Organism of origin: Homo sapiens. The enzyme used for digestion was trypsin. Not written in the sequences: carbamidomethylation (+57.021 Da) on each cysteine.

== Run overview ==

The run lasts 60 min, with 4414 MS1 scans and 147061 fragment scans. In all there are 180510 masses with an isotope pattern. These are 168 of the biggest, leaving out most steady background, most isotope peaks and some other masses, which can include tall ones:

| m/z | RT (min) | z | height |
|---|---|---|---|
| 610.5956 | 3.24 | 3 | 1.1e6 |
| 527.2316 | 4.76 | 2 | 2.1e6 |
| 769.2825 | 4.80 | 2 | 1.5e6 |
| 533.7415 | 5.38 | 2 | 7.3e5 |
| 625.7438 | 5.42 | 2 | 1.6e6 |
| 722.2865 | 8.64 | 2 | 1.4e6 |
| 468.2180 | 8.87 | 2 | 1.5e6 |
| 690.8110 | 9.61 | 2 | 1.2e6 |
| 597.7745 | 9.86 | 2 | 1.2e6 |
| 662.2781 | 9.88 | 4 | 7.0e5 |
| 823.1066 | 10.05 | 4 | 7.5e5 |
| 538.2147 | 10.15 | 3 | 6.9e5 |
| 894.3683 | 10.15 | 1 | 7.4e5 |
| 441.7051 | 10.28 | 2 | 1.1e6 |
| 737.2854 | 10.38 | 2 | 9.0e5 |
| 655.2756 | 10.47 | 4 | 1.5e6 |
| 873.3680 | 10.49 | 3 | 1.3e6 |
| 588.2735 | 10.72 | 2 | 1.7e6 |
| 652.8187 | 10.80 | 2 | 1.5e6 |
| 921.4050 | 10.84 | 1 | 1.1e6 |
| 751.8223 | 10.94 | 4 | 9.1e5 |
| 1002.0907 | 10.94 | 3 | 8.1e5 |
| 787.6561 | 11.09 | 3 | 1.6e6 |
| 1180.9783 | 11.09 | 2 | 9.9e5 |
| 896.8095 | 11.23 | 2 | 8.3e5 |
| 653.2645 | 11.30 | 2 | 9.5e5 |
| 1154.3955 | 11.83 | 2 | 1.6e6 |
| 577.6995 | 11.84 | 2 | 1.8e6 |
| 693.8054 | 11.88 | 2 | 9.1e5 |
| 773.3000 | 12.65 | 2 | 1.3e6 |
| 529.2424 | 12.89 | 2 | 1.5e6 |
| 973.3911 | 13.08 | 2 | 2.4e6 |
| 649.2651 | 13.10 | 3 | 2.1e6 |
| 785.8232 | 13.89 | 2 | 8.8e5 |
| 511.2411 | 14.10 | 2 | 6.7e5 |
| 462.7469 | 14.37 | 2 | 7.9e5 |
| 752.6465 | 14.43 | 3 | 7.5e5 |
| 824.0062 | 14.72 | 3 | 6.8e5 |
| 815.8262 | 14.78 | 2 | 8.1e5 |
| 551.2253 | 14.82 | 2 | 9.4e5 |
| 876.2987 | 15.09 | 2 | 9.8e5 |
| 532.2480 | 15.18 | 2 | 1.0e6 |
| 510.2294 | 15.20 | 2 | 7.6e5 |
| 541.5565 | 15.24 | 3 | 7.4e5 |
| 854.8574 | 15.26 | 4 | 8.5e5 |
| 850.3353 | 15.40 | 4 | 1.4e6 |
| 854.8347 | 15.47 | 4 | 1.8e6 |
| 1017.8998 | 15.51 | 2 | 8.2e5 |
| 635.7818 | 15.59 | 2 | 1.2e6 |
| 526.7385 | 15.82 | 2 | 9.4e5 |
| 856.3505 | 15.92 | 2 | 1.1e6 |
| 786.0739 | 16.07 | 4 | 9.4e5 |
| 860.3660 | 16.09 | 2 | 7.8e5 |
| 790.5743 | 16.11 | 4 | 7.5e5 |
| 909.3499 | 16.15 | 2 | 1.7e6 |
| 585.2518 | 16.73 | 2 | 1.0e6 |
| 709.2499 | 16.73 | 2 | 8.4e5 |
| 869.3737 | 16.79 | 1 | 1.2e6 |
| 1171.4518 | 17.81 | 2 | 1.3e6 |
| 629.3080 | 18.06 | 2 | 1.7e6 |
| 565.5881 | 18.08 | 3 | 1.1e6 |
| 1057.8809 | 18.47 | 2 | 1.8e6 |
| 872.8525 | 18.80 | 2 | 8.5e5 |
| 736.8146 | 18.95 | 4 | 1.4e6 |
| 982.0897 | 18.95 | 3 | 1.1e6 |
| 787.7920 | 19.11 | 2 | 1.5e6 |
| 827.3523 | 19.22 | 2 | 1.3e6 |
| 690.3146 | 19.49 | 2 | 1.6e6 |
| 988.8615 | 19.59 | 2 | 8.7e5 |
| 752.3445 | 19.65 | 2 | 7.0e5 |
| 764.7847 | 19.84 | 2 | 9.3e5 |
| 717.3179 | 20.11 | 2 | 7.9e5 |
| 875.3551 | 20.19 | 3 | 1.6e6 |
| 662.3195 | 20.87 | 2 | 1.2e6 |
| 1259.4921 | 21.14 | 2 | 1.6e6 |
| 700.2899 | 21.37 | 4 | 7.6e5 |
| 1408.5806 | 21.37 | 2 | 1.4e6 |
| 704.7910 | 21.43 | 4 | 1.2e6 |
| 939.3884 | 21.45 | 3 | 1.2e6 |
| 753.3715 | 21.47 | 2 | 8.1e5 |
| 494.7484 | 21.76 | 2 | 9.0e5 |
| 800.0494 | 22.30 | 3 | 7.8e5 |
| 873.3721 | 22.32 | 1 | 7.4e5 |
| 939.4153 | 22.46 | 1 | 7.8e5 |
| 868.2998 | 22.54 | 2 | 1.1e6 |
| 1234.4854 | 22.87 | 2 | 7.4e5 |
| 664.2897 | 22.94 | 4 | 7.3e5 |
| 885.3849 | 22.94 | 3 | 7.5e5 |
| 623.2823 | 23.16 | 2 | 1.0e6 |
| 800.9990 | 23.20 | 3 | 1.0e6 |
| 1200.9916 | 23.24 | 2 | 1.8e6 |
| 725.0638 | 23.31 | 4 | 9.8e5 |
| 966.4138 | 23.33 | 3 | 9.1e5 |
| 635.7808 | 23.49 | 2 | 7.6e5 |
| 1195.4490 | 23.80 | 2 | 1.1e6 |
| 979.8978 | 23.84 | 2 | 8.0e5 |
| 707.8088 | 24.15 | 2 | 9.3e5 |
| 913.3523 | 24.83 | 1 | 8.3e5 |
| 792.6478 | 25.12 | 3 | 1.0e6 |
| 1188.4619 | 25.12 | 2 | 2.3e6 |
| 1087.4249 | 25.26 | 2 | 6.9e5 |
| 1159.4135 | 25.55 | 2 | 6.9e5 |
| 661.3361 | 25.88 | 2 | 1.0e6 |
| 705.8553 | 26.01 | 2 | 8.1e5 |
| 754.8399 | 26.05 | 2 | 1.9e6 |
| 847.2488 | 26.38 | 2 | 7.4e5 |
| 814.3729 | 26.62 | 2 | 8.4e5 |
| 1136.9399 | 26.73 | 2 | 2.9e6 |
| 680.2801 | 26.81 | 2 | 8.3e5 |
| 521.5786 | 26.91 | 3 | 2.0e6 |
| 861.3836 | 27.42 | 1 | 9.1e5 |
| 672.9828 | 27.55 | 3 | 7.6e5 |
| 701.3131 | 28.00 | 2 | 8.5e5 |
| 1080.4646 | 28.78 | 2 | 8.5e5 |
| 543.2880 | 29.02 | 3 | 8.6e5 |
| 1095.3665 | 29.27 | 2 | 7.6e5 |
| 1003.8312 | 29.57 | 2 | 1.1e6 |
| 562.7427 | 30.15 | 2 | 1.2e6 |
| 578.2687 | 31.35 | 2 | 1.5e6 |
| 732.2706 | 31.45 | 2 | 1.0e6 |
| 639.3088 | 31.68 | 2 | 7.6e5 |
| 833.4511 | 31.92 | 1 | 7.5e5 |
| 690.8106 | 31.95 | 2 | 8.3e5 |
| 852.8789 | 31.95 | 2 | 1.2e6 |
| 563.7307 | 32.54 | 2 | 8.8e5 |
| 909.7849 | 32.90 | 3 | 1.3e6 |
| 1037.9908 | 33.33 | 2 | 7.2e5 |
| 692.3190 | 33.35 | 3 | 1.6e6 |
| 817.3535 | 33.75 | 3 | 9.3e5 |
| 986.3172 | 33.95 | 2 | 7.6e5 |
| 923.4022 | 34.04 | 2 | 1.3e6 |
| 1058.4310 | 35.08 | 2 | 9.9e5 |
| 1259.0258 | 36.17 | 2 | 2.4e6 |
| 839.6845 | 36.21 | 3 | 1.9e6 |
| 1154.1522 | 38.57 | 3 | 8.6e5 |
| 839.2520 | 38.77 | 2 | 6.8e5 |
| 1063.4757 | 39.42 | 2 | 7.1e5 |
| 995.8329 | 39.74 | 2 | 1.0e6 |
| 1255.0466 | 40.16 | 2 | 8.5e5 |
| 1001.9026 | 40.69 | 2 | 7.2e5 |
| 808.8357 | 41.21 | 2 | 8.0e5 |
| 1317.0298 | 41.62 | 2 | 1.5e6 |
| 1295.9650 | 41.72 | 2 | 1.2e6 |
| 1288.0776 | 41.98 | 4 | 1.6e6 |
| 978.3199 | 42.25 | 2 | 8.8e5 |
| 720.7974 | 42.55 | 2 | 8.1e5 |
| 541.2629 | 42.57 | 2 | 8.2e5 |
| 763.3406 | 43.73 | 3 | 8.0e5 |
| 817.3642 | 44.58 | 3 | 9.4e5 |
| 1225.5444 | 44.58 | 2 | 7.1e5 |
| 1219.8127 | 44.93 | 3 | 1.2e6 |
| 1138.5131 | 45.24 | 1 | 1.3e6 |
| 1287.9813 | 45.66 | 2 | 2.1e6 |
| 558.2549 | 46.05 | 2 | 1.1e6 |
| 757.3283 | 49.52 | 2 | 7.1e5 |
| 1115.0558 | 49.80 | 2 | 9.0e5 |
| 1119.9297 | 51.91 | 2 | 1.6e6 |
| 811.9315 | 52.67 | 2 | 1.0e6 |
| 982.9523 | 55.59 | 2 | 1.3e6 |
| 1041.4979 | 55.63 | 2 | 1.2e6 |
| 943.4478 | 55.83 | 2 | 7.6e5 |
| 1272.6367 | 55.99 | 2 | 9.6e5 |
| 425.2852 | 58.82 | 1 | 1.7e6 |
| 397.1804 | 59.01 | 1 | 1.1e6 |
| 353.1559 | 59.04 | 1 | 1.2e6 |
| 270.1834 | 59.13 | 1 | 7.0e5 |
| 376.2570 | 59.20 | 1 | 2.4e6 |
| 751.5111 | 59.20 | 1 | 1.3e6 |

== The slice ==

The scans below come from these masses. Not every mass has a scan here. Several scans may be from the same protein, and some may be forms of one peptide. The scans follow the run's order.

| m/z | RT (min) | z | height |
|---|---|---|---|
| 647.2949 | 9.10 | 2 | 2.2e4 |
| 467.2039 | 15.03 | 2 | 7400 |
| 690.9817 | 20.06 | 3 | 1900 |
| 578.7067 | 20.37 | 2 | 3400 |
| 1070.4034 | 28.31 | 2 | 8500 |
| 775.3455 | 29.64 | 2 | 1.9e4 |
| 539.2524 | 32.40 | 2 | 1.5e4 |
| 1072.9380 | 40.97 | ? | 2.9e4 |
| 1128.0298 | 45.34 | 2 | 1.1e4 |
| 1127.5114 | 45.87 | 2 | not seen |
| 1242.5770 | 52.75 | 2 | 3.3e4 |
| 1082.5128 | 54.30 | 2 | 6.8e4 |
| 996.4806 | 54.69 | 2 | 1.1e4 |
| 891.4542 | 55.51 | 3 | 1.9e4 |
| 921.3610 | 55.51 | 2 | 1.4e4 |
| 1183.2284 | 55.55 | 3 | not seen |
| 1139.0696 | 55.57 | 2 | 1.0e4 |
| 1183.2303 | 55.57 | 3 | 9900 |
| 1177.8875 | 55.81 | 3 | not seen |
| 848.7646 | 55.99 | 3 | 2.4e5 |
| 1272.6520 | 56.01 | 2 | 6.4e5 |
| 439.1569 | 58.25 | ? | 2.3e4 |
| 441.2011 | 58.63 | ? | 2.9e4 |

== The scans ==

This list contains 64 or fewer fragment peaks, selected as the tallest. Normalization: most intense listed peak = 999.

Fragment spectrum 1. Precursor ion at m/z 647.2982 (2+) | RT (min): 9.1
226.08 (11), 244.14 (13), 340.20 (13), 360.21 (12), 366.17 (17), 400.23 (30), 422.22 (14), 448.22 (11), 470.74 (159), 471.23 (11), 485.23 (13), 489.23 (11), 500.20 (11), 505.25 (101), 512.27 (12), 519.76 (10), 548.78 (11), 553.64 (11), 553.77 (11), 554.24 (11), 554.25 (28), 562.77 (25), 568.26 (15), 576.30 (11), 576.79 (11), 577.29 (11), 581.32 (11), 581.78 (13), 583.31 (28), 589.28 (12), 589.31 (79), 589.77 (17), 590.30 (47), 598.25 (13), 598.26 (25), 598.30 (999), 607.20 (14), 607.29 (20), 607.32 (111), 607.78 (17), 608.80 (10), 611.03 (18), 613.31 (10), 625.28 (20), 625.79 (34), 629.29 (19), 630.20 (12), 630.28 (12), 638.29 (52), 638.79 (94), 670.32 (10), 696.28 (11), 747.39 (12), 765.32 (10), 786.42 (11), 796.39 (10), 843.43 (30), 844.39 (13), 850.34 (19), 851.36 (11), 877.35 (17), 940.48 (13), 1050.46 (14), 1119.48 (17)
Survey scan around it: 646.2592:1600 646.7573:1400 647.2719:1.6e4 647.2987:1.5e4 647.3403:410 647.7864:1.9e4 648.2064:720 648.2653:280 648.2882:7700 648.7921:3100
Assigned peaks: 400.23 y3; 765.32 y6; 1050.46 y9; 244.14 b2; 696.28 b6; 1119.48 b10; 796.39 b8-H3PO4; 877.35 b8-NH3; 598.30 precursor-H3PO4^2+; 638.29 precursor-H2O^2+; 638.79 precursor-NH3^2+
Candidate: RSPTSS[Phospho]PTPQR
ID confidence: 0.85
Competing matches: RSPTSSPT[Phospho]PQR (0.10)
Same sequence; the site is what is uncertain.

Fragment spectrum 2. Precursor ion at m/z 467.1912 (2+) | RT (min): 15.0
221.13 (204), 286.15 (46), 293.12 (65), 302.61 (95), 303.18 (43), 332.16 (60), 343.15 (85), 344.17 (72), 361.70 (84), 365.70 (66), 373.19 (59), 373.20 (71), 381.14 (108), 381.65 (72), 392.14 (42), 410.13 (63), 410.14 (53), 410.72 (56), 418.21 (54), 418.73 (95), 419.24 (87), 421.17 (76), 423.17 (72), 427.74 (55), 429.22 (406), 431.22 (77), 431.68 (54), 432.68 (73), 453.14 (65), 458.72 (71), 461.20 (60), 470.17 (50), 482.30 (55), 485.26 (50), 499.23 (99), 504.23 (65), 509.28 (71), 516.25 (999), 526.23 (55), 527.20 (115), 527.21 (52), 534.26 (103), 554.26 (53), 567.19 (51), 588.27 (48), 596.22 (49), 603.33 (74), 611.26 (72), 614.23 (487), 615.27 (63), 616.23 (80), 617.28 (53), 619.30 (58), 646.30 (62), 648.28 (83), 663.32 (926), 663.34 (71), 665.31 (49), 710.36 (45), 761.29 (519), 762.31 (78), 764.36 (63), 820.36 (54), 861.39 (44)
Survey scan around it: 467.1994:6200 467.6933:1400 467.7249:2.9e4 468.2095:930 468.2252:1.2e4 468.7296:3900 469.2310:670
Assigned peaks: 303.18 y3; 470.17 y4; 527.20 y5; 614.23 y6; 761.29 y7; 286.15 y3-NH3; 429.22 y5-H3PO4; 516.25 y6-H3PO4; 596.22 y6-H2O; 663.32 y7-H3PO4; 332.16 y7-H3PO4^2+; 764.36 y8-H3PO4; 418.21 precursor-H3PO4^2+
Candidate: ATFSGS[Phospho]AGR
ID confidence: 0.99

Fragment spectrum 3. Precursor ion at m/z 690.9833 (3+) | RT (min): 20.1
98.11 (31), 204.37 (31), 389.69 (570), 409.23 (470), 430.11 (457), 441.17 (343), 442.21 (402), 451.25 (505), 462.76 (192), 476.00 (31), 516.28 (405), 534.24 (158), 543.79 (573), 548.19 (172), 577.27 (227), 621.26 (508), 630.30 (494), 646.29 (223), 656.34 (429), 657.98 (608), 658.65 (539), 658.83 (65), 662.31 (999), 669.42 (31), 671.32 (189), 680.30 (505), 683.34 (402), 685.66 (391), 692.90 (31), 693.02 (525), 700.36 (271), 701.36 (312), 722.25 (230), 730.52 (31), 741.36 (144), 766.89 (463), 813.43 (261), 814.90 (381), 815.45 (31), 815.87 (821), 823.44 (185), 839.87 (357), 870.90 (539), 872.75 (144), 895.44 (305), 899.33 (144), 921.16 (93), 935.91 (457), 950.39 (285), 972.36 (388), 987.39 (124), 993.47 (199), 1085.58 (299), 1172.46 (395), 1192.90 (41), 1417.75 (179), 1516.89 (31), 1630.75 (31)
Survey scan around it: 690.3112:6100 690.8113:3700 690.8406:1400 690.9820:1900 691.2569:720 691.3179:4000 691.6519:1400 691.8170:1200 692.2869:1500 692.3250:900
Assigned peaks: 409.23 y3; 700.36 y6; 534.24 y9^2+; 1630.75 y15; 815.87 y15^2+; 683.34 y6-NH3; 766.89 y15-H3PO4^2+; 870.90 y16-H2O^2+; 577.27 b6-H2O
Candidate: SPQQPGSPQPS[Phospho]SLPGHPHR
ID confidence: 0.20
Competing matches: SPQQPGSPQPSS[Phospho]LPGHPHR (0.20); SPQQPGS[Phospho]PQPSSLPGHPHR (0.15); something unlisted (0.45)
Same sequence; the site is what is uncertain.

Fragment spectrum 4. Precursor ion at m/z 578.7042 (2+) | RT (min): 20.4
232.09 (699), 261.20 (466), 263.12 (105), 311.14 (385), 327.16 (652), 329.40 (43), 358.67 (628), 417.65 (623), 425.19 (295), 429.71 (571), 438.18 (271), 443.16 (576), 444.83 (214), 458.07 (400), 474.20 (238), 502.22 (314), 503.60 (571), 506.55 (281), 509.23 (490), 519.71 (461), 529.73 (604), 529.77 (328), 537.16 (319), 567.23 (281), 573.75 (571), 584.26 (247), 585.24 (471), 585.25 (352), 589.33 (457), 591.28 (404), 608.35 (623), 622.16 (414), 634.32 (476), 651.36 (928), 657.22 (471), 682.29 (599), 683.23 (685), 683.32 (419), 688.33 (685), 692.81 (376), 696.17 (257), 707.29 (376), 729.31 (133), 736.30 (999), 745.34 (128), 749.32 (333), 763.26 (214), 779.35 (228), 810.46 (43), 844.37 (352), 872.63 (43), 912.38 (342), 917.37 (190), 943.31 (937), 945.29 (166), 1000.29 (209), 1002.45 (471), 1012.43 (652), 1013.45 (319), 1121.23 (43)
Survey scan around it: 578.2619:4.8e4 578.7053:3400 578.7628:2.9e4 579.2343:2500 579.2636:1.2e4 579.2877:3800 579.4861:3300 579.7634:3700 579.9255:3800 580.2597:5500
Assigned peaks: 474.20 y4; 943.31 y8; 502.22 b6; 683.23 b7; 585.25 b7-H3PO4; 682.29 b8-H3PO4; 779.35 b9-H3PO4
Candidate: AAAGACT[Phospho]PPCT
ID confidence: 0.90

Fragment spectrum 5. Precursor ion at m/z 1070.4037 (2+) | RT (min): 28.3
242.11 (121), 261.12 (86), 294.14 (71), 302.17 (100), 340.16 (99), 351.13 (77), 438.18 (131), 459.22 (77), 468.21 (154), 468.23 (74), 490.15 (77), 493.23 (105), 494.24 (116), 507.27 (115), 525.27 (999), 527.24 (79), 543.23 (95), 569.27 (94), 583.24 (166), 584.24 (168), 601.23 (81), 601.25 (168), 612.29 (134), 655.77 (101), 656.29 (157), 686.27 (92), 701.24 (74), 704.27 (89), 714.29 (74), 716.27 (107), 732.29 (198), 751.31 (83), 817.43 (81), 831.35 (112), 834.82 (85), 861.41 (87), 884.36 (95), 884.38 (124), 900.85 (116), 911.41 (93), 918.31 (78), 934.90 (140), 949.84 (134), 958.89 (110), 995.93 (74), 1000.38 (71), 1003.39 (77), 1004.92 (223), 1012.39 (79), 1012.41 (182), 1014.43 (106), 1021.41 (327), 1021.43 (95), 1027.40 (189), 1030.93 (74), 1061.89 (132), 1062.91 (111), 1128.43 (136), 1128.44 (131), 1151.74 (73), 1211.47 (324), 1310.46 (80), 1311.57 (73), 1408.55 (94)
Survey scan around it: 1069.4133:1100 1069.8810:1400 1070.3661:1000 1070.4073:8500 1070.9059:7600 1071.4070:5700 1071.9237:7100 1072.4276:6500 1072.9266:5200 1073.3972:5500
Assigned peaks: 525.27 y5; 884.38 y8; 1128.44 y10; 1408.55 y12; 601.25 b5; 732.29 b6; 831.35 b7; 507.27 y5-H2O; 1211.47 y11-H3PO4; 655.77 y12-H3PO4^2+; 340.16 b3-H2O; 468.21 b4-H2O; 583.24 b5-H2O; 1021.41 precursor-H3PO4^2+; 1061.89 precursor-NH3^2+
Candidate: ELDQDMVT[Phospho]EDEDDPGSHK
ID confidence: 0.90

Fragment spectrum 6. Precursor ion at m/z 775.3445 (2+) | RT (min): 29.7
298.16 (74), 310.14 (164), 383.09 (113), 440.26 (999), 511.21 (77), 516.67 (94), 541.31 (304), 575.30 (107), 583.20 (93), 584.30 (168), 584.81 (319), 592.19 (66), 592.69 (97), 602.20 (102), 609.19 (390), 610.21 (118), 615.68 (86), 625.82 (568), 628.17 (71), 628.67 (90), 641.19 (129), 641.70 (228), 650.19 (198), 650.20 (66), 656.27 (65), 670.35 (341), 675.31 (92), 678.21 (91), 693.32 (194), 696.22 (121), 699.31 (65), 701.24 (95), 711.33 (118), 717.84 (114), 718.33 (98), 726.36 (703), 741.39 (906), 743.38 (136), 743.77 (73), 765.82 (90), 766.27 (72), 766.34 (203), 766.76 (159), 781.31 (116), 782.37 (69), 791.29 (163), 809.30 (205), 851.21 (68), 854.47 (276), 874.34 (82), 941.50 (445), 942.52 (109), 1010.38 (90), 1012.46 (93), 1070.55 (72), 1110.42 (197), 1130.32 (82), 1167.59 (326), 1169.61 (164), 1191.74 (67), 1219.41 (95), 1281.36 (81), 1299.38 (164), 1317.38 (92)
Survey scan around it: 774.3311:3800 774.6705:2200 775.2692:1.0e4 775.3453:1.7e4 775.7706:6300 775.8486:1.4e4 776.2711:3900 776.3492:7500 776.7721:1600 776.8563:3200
Assigned peaks: 440.26 y4; 541.31 y5; 670.35 y6; 741.39 y7; 854.47 y8; 941.50 y9; 1070.55 y10; 1167.59 y11; 584.30 y11^2+; 383.09 b3; 609.19 b5; 696.22 b6; 809.30 b7; 1110.42 b10; 575.30 y11-H2O^2+; 625.82 y12-H3PO4^2+; 511.21 b5-H3PO4; 678.21 b6-H2O; 711.33 b7-H3PO4; 791.29 b7-H2O; 782.37 b8-H3PO4; 1012.46 b10-H3PO4; 781.31 a7; 726.36 precursor-H3PO4^2+; 766.34 precursor-H2O^2+
Candidate: SNT[Phospho]PESIAETPPAR
ID confidence: 0.80
Competing matches: S[Phospho]NTPESIAETPPAR (0.15)
Same sequence; the site is what is uncertain.

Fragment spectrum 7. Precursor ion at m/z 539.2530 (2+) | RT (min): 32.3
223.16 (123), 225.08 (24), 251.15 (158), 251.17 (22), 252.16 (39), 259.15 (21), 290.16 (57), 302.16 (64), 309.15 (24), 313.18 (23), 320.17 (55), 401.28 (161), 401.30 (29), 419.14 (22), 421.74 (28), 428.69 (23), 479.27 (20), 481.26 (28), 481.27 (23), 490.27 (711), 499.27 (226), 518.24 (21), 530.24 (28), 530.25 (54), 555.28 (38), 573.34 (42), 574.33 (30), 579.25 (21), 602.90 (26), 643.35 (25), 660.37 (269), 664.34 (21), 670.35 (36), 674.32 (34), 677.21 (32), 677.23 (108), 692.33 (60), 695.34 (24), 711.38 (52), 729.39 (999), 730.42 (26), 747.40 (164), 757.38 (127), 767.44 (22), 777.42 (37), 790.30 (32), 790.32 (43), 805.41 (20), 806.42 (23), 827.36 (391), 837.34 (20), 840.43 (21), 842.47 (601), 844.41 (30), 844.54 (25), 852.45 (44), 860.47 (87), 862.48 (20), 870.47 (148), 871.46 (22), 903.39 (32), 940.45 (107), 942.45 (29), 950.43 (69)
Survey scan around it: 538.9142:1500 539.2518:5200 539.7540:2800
Assigned peaks: 401.28 y3; 573.34 y5; 660.37 y6; 827.36 y7; 940.45 y8; 251.15 b2; 677.23 b6; 790.32 b7; 903.39 b8; 729.39 y7-H3PO4; 842.47 y8-H3PO4; 421.74 y8-H3PO4^2+; 320.17 b3-H3PO4; 579.25 b6-H3PO4; 692.33 b7-H3PO4; 805.41 b8-H3PO4; 223.16 a2; 490.27 precursor-H3PO4^2+; 530.25 precursor-H2O^2+
Candidate: HLS[Phospho]SGDLLR
ID confidence: 0.98

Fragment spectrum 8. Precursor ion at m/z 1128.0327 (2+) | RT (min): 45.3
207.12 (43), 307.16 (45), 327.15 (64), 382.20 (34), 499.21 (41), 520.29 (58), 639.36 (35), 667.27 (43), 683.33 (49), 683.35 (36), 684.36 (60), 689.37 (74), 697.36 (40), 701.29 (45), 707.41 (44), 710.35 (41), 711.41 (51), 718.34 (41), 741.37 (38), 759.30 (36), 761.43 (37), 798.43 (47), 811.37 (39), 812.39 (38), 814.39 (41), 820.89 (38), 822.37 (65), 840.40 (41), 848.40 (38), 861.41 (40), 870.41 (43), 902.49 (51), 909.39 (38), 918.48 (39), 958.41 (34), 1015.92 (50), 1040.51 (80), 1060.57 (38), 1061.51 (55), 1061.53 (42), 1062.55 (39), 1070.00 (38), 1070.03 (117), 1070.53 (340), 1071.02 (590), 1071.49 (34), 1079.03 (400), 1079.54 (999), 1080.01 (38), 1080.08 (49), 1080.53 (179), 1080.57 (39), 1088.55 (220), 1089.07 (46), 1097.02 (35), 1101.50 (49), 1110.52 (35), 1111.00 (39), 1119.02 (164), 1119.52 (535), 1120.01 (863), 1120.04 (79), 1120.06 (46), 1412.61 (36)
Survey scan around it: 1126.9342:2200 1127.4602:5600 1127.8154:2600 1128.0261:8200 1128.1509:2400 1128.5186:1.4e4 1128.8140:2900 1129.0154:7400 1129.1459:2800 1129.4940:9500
Assigned peaks: 520.29 y4; 683.35 y5; 812.39 y6; 1040.51 y8; 689.37 b6-NH3; 1079.03 precursor-H3PO4^2+; 1119.02 precursor-H2O^2+; 1119.52 precursor-NH3^2+; 1079.54 precursor-H3PO4^2+ M+1; 1120.01 precursor-NH3^2+ M+1
Candidate: QRPVPQPSSAS[Phospho]LDEYTLMR
ID confidence: 0.25
Competing matches: QRPVPQPSS[Phospho]ASLDEYTLMR (0.20); QRPVPQPS[Phospho]SASLDEYTLMR (0.15); something unlisted (0.40)
Same sequence; the site is what is uncertain.

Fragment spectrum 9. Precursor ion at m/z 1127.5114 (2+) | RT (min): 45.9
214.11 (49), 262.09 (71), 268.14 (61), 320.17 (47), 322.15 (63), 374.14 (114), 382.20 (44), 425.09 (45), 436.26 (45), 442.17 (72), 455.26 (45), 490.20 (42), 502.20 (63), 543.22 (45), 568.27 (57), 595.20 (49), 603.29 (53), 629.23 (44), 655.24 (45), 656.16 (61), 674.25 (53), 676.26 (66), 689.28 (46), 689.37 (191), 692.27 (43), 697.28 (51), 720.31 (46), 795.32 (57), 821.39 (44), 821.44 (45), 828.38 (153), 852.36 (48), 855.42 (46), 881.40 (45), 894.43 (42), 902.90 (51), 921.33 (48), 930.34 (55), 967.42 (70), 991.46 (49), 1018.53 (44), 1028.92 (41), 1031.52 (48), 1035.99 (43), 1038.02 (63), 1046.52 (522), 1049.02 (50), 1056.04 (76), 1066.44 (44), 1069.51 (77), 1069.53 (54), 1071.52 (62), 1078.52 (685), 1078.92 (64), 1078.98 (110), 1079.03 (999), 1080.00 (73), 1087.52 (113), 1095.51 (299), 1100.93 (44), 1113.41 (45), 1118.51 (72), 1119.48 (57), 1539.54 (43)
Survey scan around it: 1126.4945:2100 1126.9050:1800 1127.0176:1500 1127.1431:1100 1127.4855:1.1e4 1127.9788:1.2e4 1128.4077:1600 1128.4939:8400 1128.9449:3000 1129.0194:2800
Assigned peaks: 322.15 y2; 828.38 y6; 268.14 b2; 689.37 b6; 1031.52 b10; 991.46 b18-H3PO4^2+; 1078.52 precursor-H3PO4^2+; 1095.51 precursor-CH4SO^2+; 1118.51 precursor-H2O^2+; 568.27 int PQPSSA; 1079.03 precursor-H3PO4^2+ M+1
Candidate: [Gln->pyro-Glu]-QRPVPQPSSAS[Phospho]LDEYTLM[Oxidation]R
ID confidence: 0.80
Competing matches: [Gln->pyro-Glu]-QRPVPQPSS[Phospho]ASLDEYTLM[Oxidation]R (0.05); [Gln->pyro-Glu]-QRPVPQPS[Phospho]SASLDEYTLM[Oxidation]R (0.05)
Same sequence; the site is what is uncertain.

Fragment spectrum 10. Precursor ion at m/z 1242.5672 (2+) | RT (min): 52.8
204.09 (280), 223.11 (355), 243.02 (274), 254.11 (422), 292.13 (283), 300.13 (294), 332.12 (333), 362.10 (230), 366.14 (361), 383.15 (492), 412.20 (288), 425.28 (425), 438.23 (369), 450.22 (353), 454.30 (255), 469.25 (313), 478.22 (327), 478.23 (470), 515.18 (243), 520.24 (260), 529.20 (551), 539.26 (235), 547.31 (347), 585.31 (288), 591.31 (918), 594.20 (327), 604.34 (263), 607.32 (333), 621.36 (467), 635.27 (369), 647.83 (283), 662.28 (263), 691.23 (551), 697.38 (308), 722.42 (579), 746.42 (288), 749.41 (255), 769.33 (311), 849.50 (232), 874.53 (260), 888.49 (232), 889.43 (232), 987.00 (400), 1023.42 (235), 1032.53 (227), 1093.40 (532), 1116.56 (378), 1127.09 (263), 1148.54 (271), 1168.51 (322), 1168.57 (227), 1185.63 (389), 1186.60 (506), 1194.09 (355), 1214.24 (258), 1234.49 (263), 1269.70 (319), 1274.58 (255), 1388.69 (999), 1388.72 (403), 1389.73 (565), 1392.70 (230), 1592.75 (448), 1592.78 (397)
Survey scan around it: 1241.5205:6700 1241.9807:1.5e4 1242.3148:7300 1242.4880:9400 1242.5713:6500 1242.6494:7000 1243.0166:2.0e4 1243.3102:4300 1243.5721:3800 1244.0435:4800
Assigned peaks: no ion series assigned
Candidate: unidentified

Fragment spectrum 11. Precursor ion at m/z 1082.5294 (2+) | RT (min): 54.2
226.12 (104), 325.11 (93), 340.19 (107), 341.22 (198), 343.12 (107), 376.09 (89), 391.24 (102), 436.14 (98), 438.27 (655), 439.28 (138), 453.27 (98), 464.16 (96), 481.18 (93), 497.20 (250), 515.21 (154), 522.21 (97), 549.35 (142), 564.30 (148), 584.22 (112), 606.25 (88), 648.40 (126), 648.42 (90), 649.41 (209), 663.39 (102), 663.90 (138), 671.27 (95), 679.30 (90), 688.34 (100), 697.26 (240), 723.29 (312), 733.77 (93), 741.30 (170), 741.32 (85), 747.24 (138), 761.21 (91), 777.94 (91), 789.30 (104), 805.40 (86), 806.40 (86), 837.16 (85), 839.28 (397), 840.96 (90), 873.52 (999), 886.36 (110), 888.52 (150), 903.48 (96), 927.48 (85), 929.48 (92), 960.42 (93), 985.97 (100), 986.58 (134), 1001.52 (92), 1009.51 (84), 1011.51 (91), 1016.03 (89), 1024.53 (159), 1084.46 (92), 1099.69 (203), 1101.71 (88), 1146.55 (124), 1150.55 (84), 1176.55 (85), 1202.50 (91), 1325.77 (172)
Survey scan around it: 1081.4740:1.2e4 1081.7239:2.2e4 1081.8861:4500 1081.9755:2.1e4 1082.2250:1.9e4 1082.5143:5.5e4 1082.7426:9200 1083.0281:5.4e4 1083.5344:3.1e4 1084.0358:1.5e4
Assigned peaks: 341.22 y3; 438.27 y4; 648.40 y6; 873.52 y9; 986.58 y10; 1099.69 y11; 1325.77 y13; 663.39 y13^2+; 839.28 b8; 515.21 b6-H3PO4; 741.30 b8-H3PO4; 226.12 int PGA; 453.27 int PELL
Candidate: ATGDTS[Phospho]PEPELLPGAPLPPPK
ID confidence: 0.75
Competing matches: ATGDT[Phospho]SPEPELLPGAPLPPPK (0.15)
Same sequence; the site is what is uncertain.

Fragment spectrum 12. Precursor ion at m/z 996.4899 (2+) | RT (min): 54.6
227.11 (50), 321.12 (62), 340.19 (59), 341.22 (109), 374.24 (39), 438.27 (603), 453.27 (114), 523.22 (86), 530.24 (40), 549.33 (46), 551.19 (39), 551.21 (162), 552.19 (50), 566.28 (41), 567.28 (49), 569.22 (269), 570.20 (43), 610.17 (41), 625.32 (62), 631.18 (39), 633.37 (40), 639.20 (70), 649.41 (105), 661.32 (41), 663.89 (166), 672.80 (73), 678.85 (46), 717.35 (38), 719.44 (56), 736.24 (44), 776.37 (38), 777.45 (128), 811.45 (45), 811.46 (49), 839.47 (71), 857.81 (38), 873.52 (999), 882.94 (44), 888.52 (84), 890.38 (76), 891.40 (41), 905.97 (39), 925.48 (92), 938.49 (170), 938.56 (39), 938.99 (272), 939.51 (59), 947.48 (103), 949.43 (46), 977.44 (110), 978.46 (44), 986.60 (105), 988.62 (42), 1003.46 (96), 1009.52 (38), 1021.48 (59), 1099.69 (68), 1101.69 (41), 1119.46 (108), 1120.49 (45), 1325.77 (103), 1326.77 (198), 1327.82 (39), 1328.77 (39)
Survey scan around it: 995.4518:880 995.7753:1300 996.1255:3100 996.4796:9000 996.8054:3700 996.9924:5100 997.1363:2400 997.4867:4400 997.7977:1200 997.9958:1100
Assigned peaks: 341.22 y3; 438.27 y4; 719.44 y7; 873.52 y9; 986.60 y10; 1099.69 y11; 1325.77 y13; 1119.46 b10; 569.22 b6-H3PO4; 1021.48 b10-H3PO4; 947.48 precursor-H3PO4^2+; 340.19 int PEL; 453.27 int PELL; 566.28 int PEPEL
Candidate: GDTS[Phospho]PEPELLPGAPLPPPK
ID confidence: 0.85
Competing matches: GDT[Phospho]SPEPELLPGAPLPPPK (0.05)
Same sequence; the site is what is uncertain.

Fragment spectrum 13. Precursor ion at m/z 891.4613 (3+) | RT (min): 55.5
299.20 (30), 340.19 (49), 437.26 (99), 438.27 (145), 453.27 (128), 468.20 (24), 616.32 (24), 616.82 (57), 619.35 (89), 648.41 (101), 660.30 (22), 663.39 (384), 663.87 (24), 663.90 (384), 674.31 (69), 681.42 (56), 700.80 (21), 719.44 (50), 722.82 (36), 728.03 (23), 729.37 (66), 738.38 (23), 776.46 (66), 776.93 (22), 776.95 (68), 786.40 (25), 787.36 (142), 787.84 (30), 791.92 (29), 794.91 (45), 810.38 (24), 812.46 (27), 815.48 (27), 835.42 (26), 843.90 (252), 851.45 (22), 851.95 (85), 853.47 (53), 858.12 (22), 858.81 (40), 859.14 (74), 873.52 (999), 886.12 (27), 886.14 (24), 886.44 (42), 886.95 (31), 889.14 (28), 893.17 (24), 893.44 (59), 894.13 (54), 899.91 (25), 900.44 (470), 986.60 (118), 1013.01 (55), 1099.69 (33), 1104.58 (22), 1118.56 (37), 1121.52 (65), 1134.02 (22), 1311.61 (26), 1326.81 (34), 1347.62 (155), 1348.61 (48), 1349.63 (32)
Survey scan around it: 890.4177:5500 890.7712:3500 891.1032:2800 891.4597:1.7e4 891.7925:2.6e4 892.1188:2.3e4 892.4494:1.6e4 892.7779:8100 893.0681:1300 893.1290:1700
Against scan 12, this peptide measures about 680.40 Da heavier. Recurring here: that scan's y4, y7, y9, y10 and y11.
Assigned peaks: 438.27 y4; 648.41 y6; 719.44 y7; 776.46 y8; 873.52 y9; 437.26 y9^2+; 986.60 y10; 1099.69 y11; 663.39 y13^2+; 299.20 b3; 681.42 b7; 853.47 b9; 1121.52 b11; 1347.62 b13; 674.31 b13^2+; 787.36 b15^2+; 843.90 b16^2+; 900.44 b17^2+; 1013.01 b20^2+; 738.38 b15-H3PO4^2+; 794.91 b16-H3PO4^2+; 851.45 b17-H3PO4^2+; 858.81 precursor-H3PO4^3+; 340.19 int PEL; 453.27 int PELL; 663.90 y13^2+ M+1; 859.14 precursor-H3PO4^3+ M+1
Candidate: KGIPLATGDTS[Phospho]PEPELLPGAPLPPPK
ID confidence: 0.75
Competing matches: KGIPLATGDT[Phospho]SPEPELLPGAPLPPPK (0.15)
Same sequence; the site is what is uncertain.

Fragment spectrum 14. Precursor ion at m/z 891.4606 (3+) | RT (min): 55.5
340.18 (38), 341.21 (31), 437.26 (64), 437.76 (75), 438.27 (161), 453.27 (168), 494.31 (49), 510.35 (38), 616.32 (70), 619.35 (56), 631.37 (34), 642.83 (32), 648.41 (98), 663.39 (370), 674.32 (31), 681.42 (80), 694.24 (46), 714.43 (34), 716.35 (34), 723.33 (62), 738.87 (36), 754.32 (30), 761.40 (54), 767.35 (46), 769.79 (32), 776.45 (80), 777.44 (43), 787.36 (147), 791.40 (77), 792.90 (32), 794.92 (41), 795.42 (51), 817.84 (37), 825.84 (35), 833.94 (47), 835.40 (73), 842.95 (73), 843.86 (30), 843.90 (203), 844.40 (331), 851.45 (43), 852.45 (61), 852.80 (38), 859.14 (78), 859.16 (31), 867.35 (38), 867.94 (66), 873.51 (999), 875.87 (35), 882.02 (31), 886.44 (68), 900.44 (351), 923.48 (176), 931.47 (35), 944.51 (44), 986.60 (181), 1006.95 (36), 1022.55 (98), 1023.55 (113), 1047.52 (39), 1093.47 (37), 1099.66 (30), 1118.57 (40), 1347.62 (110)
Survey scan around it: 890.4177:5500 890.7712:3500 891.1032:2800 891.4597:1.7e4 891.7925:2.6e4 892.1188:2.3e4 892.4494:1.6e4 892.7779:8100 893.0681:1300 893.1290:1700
Relative to scan 12, the neutral mass is about 680.39 Da heavier. The peaks in common include scan 12's y3, y4, y9 and y10.
Assigned peaks: 341.21 y3; 438.27 y4; 648.41 y6; 776.45 y8; 873.51 y9; 437.26 y9^2+; 986.60 y10; 663.39 y13^2+; 681.42 b7; 1347.62 b13; 787.36 b15^2+; 843.90 b16^2+; 900.44 b17^2+; 631.37 y6-NH3; 1023.55 b11-H3PO4; 794.92 b16-H3PO4^2+; 835.40 b16-NH3^2+; 851.45 b17-H3PO4^2+; 340.18 int PEL; 453.27 int PELL; 795.42 b16-H3PO4^2+ M+1; 844.40 b16^2+ M+1
Candidate: KGIPLATGDTS[Phospho]PEPELLPGAPLPPPK
ID confidence: 0.75
Competing matches: KGIPLATGDT[Phospho]SPEPELLPGAPLPPPK (0.15)
Same sequence; the site is what is uncertain.

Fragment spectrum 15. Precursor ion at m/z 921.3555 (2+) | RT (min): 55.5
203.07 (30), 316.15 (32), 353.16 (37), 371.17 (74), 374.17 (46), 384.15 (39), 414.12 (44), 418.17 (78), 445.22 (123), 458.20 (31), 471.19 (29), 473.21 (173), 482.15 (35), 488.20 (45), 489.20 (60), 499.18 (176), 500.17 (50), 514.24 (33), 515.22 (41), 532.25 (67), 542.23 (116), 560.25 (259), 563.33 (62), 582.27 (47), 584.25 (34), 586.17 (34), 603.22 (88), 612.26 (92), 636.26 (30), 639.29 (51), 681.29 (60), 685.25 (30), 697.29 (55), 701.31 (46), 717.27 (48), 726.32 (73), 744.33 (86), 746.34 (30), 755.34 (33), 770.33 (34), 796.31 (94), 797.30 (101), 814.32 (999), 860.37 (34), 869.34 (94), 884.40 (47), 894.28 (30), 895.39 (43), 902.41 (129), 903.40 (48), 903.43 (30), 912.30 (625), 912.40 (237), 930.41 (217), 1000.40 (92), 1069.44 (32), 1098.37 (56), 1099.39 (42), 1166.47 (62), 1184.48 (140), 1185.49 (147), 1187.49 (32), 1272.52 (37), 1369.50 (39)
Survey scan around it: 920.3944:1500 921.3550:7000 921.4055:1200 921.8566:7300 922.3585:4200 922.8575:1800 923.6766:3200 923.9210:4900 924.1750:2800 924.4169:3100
Assigned peaks: 414.12 y3; 586.17 y5; 912.30 y8; 1098.37 y9; 1369.50 y12; 473.21 b5; 560.25 b6; 744.33 b8; 930.41 b9; 203.07 y2-H3PO4; 316.15 y3-H3PO4; 488.20 y5-H3PO4; 603.22 y6-H3PO4; 717.27 y7-H3PO4; 814.32 y8-H3PO4; 894.28 y8-H2O; 1000.40 y9-H3PO4; 1184.48 y11-H3PO4; 542.23 b6-H2O; 639.29 b7-H2O; 726.32 b8-H2O; 912.40 b9-H2O; 445.22 a5; 532.25 a6; 902.41 a9; 371.17 int WSP; 384.15 int PNDG; 418.17 int SGWS; 458.20 int WSPS; 499.18 int PNDGD; 582.27 int PSWPN; 612.26 int PNDGDL; 1185.49 y11-H3PO4 M+1
Candidate: AASGWSPSWPNDGDLS[Phospho]D
ID confidence: 0.99

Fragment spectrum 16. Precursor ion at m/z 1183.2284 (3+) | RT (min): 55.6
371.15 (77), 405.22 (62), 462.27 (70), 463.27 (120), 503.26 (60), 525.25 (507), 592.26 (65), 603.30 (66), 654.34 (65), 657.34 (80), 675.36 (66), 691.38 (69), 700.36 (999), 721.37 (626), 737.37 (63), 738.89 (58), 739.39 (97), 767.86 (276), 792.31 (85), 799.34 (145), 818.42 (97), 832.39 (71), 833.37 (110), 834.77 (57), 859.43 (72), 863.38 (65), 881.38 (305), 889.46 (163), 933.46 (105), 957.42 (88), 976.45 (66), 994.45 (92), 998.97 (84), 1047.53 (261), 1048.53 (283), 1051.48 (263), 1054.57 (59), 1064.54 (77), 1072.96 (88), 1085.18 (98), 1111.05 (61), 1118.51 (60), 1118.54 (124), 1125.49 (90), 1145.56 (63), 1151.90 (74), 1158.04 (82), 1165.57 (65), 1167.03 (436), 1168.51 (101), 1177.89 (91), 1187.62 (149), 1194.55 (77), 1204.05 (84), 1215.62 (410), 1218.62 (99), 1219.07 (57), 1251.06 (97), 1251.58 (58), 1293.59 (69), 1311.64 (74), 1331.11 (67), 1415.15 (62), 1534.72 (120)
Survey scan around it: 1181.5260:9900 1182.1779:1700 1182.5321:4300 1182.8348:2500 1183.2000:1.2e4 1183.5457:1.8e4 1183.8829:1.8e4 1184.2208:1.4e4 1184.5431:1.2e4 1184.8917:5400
Assigned peaks: 405.22 y3; 603.30 y5; 700.36 y6; 881.38 y7; 994.45 y8; 1051.48 y9; 1534.72 y14; 767.86 y14^2+; 833.37 y15^2+; 957.42 y17^2+; 1118.51 y21^2+; 1167.03 y22^2+; 1251.06 y24^2+; 525.25 b6; 721.37 b8; 818.42 b9; 889.46 b10; 1047.53 b12; 1215.62 b14; 863.38 y7-H2O; 976.45 y8-H2O; 1158.04 y22-H2O^2+; 1219.07 y24-CH4SO^2+; 1187.62 a14; 371.15 int PDGT; 462.27 int PPAPV; 1048.53 b12 M+1
Candidate: GAMPPAPVPAGTPAPPGPATM[Oxidation]MPDGTLGLT[Phospho]PPTTER
ID confidence: 0.50
Competing matches: GAMPPAPVPAGTPAPPGPATMM[Oxidation]PDGTLGLT[Phospho]PPTTER (0.35)
Same sequence; the site is what is uncertain.

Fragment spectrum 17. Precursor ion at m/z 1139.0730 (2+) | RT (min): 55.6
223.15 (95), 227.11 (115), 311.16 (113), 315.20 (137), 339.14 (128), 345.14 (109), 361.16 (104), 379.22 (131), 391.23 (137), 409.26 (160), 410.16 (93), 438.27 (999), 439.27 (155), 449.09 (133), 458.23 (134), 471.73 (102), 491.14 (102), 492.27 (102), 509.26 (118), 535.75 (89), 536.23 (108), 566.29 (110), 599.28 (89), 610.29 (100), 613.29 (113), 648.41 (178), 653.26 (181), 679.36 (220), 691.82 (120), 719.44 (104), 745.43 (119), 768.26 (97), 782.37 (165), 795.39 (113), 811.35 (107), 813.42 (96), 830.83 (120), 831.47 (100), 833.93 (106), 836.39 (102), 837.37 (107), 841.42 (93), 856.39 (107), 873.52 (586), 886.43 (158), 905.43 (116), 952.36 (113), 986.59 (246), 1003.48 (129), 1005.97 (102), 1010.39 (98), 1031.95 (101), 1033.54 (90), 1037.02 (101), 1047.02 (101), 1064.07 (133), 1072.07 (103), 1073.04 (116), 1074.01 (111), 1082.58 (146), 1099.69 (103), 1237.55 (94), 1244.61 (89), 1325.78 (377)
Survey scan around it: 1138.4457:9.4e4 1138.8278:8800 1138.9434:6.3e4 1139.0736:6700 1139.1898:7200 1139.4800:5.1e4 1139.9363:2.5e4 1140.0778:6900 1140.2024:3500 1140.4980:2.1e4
Relative to scan 12, this peptide measures about 285.17 Da heavier. Shared peaks include scan 12's y4, y7, y9, y10, y11 and y13.
Assigned peaks: 438.27 y4; 648.41 y6; 719.44 y7; 873.52 y9; 986.59 y10; 1099.69 y11; 1325.78 y13; 1047.02 y20^2+; 458.23 b5; 952.36 b9; 1033.54 y21-H3PO4^2+; 1074.01 y21-NH3^2+
Candidate: LATGDTS[Phospho]PEPELLPGAPLPPPK
ID confidence: 0.85
Competing matches: LATGDT[Phospho]SPEPELLPGAPLPPPK (0.05)
Same sequence; the site is what is uncertain.

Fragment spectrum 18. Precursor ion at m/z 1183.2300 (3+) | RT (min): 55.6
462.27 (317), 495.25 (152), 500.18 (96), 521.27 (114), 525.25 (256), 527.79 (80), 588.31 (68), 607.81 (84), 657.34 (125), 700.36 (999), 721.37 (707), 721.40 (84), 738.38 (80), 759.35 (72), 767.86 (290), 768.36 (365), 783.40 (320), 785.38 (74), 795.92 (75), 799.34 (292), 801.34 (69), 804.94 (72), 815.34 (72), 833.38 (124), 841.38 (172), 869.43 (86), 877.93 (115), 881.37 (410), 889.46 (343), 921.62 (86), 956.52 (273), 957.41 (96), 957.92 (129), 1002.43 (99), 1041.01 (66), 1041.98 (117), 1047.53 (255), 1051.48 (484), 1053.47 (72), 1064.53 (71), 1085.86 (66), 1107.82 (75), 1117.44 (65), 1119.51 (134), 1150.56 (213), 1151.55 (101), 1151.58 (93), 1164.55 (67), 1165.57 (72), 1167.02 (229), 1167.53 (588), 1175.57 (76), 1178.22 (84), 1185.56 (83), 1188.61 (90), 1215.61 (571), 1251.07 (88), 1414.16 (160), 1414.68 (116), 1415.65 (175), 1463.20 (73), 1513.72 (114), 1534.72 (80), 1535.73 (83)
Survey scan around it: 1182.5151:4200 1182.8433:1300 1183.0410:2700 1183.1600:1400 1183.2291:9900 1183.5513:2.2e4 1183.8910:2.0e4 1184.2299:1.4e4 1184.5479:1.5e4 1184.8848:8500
Assigned peaks: 700.36 y6; 881.37 y7; 1051.48 y9; 1164.55 y10; 1534.72 y14; 767.86 y14^2+; 841.38 y15^2+; 957.41 y17^2+; 1167.02 y22^2+; 1251.07 y24^2+; 1414.16 y28^2+; 525.25 b6; 721.37 b8; 889.46 b10; 1047.53 b12; 1215.61 b14; 783.40 y7-H3PO4; 759.35 y14-NH3^2+; 1414.68 y29-H3PO4^2+; 1463.20 y30-H3PO4^2+; 1150.56 precursor-H3PO4^3+; 462.27 int PPAPV; 495.25 int PAGTPA; 521.27 int PPGPAT; 768.36 y14^2+ M+1; 957.92 y17^2+ M+1; 1535.73 y14 M+1
Candidate: GAMPPAPVPAGTPAPPGPATMM[Oxidation]PDGTLGLT[Phospho]PPTTER
ID confidence: 0.50
Competing matches: GAMPPAPVPAGTPAPPGPATM[Oxidation]MPDGTLGLT[Phospho]PPTTER (0.35)
Same sequence; the site is what is uncertain.

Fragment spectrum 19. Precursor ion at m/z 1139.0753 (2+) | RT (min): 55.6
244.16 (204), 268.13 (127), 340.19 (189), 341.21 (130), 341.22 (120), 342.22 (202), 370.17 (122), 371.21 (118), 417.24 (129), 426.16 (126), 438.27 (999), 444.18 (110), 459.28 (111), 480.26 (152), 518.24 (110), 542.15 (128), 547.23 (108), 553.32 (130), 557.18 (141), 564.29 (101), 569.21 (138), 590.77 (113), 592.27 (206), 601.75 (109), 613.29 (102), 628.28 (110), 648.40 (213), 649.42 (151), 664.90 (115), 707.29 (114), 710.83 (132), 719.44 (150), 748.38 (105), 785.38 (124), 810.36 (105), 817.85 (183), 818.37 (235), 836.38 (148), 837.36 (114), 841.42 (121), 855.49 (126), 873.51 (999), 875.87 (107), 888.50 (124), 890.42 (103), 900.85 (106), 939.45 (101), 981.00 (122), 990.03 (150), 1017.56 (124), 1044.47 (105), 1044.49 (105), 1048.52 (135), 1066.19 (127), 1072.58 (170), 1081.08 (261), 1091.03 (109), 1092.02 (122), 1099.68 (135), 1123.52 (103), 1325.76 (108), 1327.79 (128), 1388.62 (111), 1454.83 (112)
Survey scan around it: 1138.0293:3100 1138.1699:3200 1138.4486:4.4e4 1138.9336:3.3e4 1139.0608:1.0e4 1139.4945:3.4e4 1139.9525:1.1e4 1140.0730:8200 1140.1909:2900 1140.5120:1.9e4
The same precursor as scan 17 and at about the same time. Recurring here: scan 17's y4, y6, y7, y9 and y11.
Assigned peaks: 244.16 y2; 341.22 y3; 438.27 y4; 648.40 y6; 719.44 y7; 873.51 y9; 1099.68 y11; 1454.83 y14; 340.19 int PEL
Candidate: LATGDTS[Phospho]PEPELLPGAPLPPPK
ID confidence: 0.80
Competing matches: LATGDT[Phospho]SPEPELLPGAPLPPPK (0.10); something unlisted (0.10)
Same sequence; the site is what is uncertain.

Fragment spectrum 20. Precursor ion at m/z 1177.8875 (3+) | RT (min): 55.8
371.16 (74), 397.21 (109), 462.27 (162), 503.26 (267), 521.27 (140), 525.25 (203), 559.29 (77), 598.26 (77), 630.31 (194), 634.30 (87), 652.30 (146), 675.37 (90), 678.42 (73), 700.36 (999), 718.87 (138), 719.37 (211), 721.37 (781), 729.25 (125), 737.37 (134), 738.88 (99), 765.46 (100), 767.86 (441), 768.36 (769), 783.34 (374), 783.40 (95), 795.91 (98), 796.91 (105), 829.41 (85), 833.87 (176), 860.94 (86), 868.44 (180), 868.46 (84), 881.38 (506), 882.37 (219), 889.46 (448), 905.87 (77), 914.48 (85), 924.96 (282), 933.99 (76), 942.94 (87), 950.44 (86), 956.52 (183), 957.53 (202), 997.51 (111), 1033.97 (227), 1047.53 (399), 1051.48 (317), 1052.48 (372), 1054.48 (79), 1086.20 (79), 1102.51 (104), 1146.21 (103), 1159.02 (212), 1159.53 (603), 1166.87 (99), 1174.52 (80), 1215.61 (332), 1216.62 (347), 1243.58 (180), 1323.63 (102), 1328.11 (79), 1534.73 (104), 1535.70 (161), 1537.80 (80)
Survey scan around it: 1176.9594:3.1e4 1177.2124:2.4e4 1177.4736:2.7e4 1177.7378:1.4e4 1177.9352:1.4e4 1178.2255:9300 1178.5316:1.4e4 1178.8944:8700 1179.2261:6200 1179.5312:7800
Assigned peaks: 700.36 y6; 881.38 y7; 1051.48 y9; 1534.73 y14; 767.86 y14^2+; 1159.02 y22^2+; 525.25 b6; 721.37 b8; 889.46 b10; 1047.53 b12; 1215.61 b14; 783.40 y7-H3PO4; 718.87 y14-H3PO4^2+; 371.16 int PDGT; 397.21 int PPTT; 462.27 int PPAPV; 521.27 int PPGPAT; 719.37 y14-H3PO4^2+ M+1; 768.36 y14^2+ M+1; 1052.48 y9 M+1; 1216.62 b14 M+1
Candidate: GAMPPAPVPAGTPAPPGPATMMPDGTLGLT[Phospho]PPTTER
ID confidence: 0.90

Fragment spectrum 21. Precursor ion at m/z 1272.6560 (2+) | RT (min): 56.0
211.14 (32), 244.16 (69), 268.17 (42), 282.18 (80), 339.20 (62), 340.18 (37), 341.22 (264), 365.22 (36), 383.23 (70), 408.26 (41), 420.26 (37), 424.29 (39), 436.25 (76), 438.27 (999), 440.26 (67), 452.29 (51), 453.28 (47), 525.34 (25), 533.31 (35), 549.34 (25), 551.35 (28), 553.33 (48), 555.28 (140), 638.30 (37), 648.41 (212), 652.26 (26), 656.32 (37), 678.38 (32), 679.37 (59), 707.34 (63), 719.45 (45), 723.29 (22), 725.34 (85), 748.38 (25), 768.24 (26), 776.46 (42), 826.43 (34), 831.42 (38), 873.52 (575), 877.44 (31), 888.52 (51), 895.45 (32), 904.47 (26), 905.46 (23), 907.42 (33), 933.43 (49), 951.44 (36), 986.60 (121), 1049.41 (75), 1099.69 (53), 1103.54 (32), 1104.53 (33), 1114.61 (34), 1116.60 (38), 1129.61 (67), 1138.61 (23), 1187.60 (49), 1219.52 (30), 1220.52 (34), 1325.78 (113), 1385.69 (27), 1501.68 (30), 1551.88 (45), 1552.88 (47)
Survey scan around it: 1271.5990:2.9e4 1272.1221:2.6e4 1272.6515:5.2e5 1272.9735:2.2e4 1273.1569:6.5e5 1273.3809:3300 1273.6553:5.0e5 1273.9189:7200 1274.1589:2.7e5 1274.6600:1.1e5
Compared with scan 17, the neutral mass is about 267.17 Da heavier. The peaks in common include that scan's y4, y6, y7, y9, y10, y11 and y13. Shifted by that mass: scan 17's b9 to 1219.52 (b12 here).
Assigned peaks: 244.16 y2; 341.22 y3; 438.27 y4; 551.35 y5; 648.41 y6; 719.45 y7; 776.46 y8; 873.52 y9; 986.60 y10; 1099.69 y11; 1325.78 y13; 1551.88 y15; 1187.60 y23^2+; 268.17 b3; 452.29 b5; 553.33 b6; 826.43 b9; 1219.52 b12; 420.26 y4-H2O; 1138.61 y23-H3PO4^2+; 895.45 b10-H3PO4; 424.29 a5; 525.34 a6; 211.14 int IP; 282.18 int PLA; 339.20 int LPGA; 340.18 int PEL; 383.23 int PLAT; 436.25 int PGAPL; 533.31 int PGAPLP; 555.28 int PLATGD; 679.37 int PEPELL; 1552.88 y15 M+1
Candidate: GIPLATGDTS[Phospho]PEPELLPGAPLPPPK
ID confidence: 0.98

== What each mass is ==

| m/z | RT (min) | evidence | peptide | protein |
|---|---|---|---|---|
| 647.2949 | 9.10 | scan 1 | RSPTSS[Phospho]PTPQR (site uncertain) | DNM1 |
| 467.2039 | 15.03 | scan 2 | ATFSGS[Phospho]AGR | IRS2 |
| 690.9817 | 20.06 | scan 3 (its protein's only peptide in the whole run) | SPQQPGSPQPS[Phospho]SLPGHPHR (only a guess) | TMTC1, if the peptide is right (rests on one peptide) |
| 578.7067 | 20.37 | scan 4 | AAAGACT[Phospho]PPCT | NSUN5 |
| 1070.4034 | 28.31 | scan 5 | ELDQDMVT[Phospho]EDEDDPGSHK | BAZ1A |
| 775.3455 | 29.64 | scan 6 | SNT[Phospho]PESIAETPPAR (site uncertain) | IRS2 |
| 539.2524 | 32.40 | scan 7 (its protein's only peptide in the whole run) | HLS[Phospho]SGDLLR | AK3 (rests on one peptide) |
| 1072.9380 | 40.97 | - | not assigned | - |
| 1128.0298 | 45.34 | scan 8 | QRPVPQPSSAS[Phospho]LDEYTLMR (only a guess) | IRS2, if the peptide is right |
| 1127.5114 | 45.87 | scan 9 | [Gln->pyro-Glu]-QRPVPQPSSAS[Phospho]LDEYTLM[Oxidation]R (site uncertain) | IRS2 |
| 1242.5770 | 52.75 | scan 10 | not assigned | - |
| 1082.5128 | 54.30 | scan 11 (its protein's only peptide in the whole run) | ATGDTS[Phospho]PEPELLPGAPLPPPK (site uncertain) | EIF3G (rests on one peptide) |
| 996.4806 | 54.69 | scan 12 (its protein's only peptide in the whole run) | GDTS[Phospho]PEPELLPGAPLPPPK (site uncertain) | EIF3G (rests on one peptide) |
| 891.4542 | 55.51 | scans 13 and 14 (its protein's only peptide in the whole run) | KGIPLATGDTS[Phospho]PEPELLPGAPLPPPK (site uncertain) | EIF3G (rests on one peptide) |
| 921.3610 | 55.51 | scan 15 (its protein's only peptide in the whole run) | AASGWSPSWPNDGDLS[Phospho]D | FGD2 (rests on one peptide) |
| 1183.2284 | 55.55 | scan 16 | GAMPPAPVPAGTPAPPGPATM[Oxidation]MPDGTLGLT[Phospho]PPTTER (site uncertain) | NONO |
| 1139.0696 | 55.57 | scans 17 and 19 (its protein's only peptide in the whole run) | LATGDTS[Phospho]PEPELLPGAPLPPPK (site uncertain) | EIF3G (rests on one peptide) |
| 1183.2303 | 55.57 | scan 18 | GAMPPAPVPAGTPAPPGPATMM[Oxidation]PDGTLGLT[Phospho]PPTTER (site uncertain) | NONO |
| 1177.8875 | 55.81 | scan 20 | GAMPPAPVPAGTPAPPGPATMMPDGTLGLT[Phospho]PPTTER | NONO |
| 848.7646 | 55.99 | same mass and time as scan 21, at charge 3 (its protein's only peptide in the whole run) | GIPLATGDTS[Phospho]PEPELLPGAPLPPPK | EIF3G (rests on one peptide) |
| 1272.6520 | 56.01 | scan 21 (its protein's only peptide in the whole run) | GIPLATGDTS[Phospho]PEPELLPGAPLPPPK | EIF3G (rests on one peptide) |
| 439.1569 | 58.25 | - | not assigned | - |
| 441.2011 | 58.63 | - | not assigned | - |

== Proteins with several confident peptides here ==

- Scans 2, 6 and 9: 3 peptides of Insulin receptor substrate 2 (IRS2, Q9Y4H2). These scans cover residues 518-531 and 584-611 of its 1338 residues. Scan 8 may belong here too.
- Scans 11, 12, 13, 14, 17, 19 and 21: 5 peptides of Eukaryotic translation initiation factor 3 subunit G (EIF3G, O75821). These scans cover residues 32-57 of its 320 residues.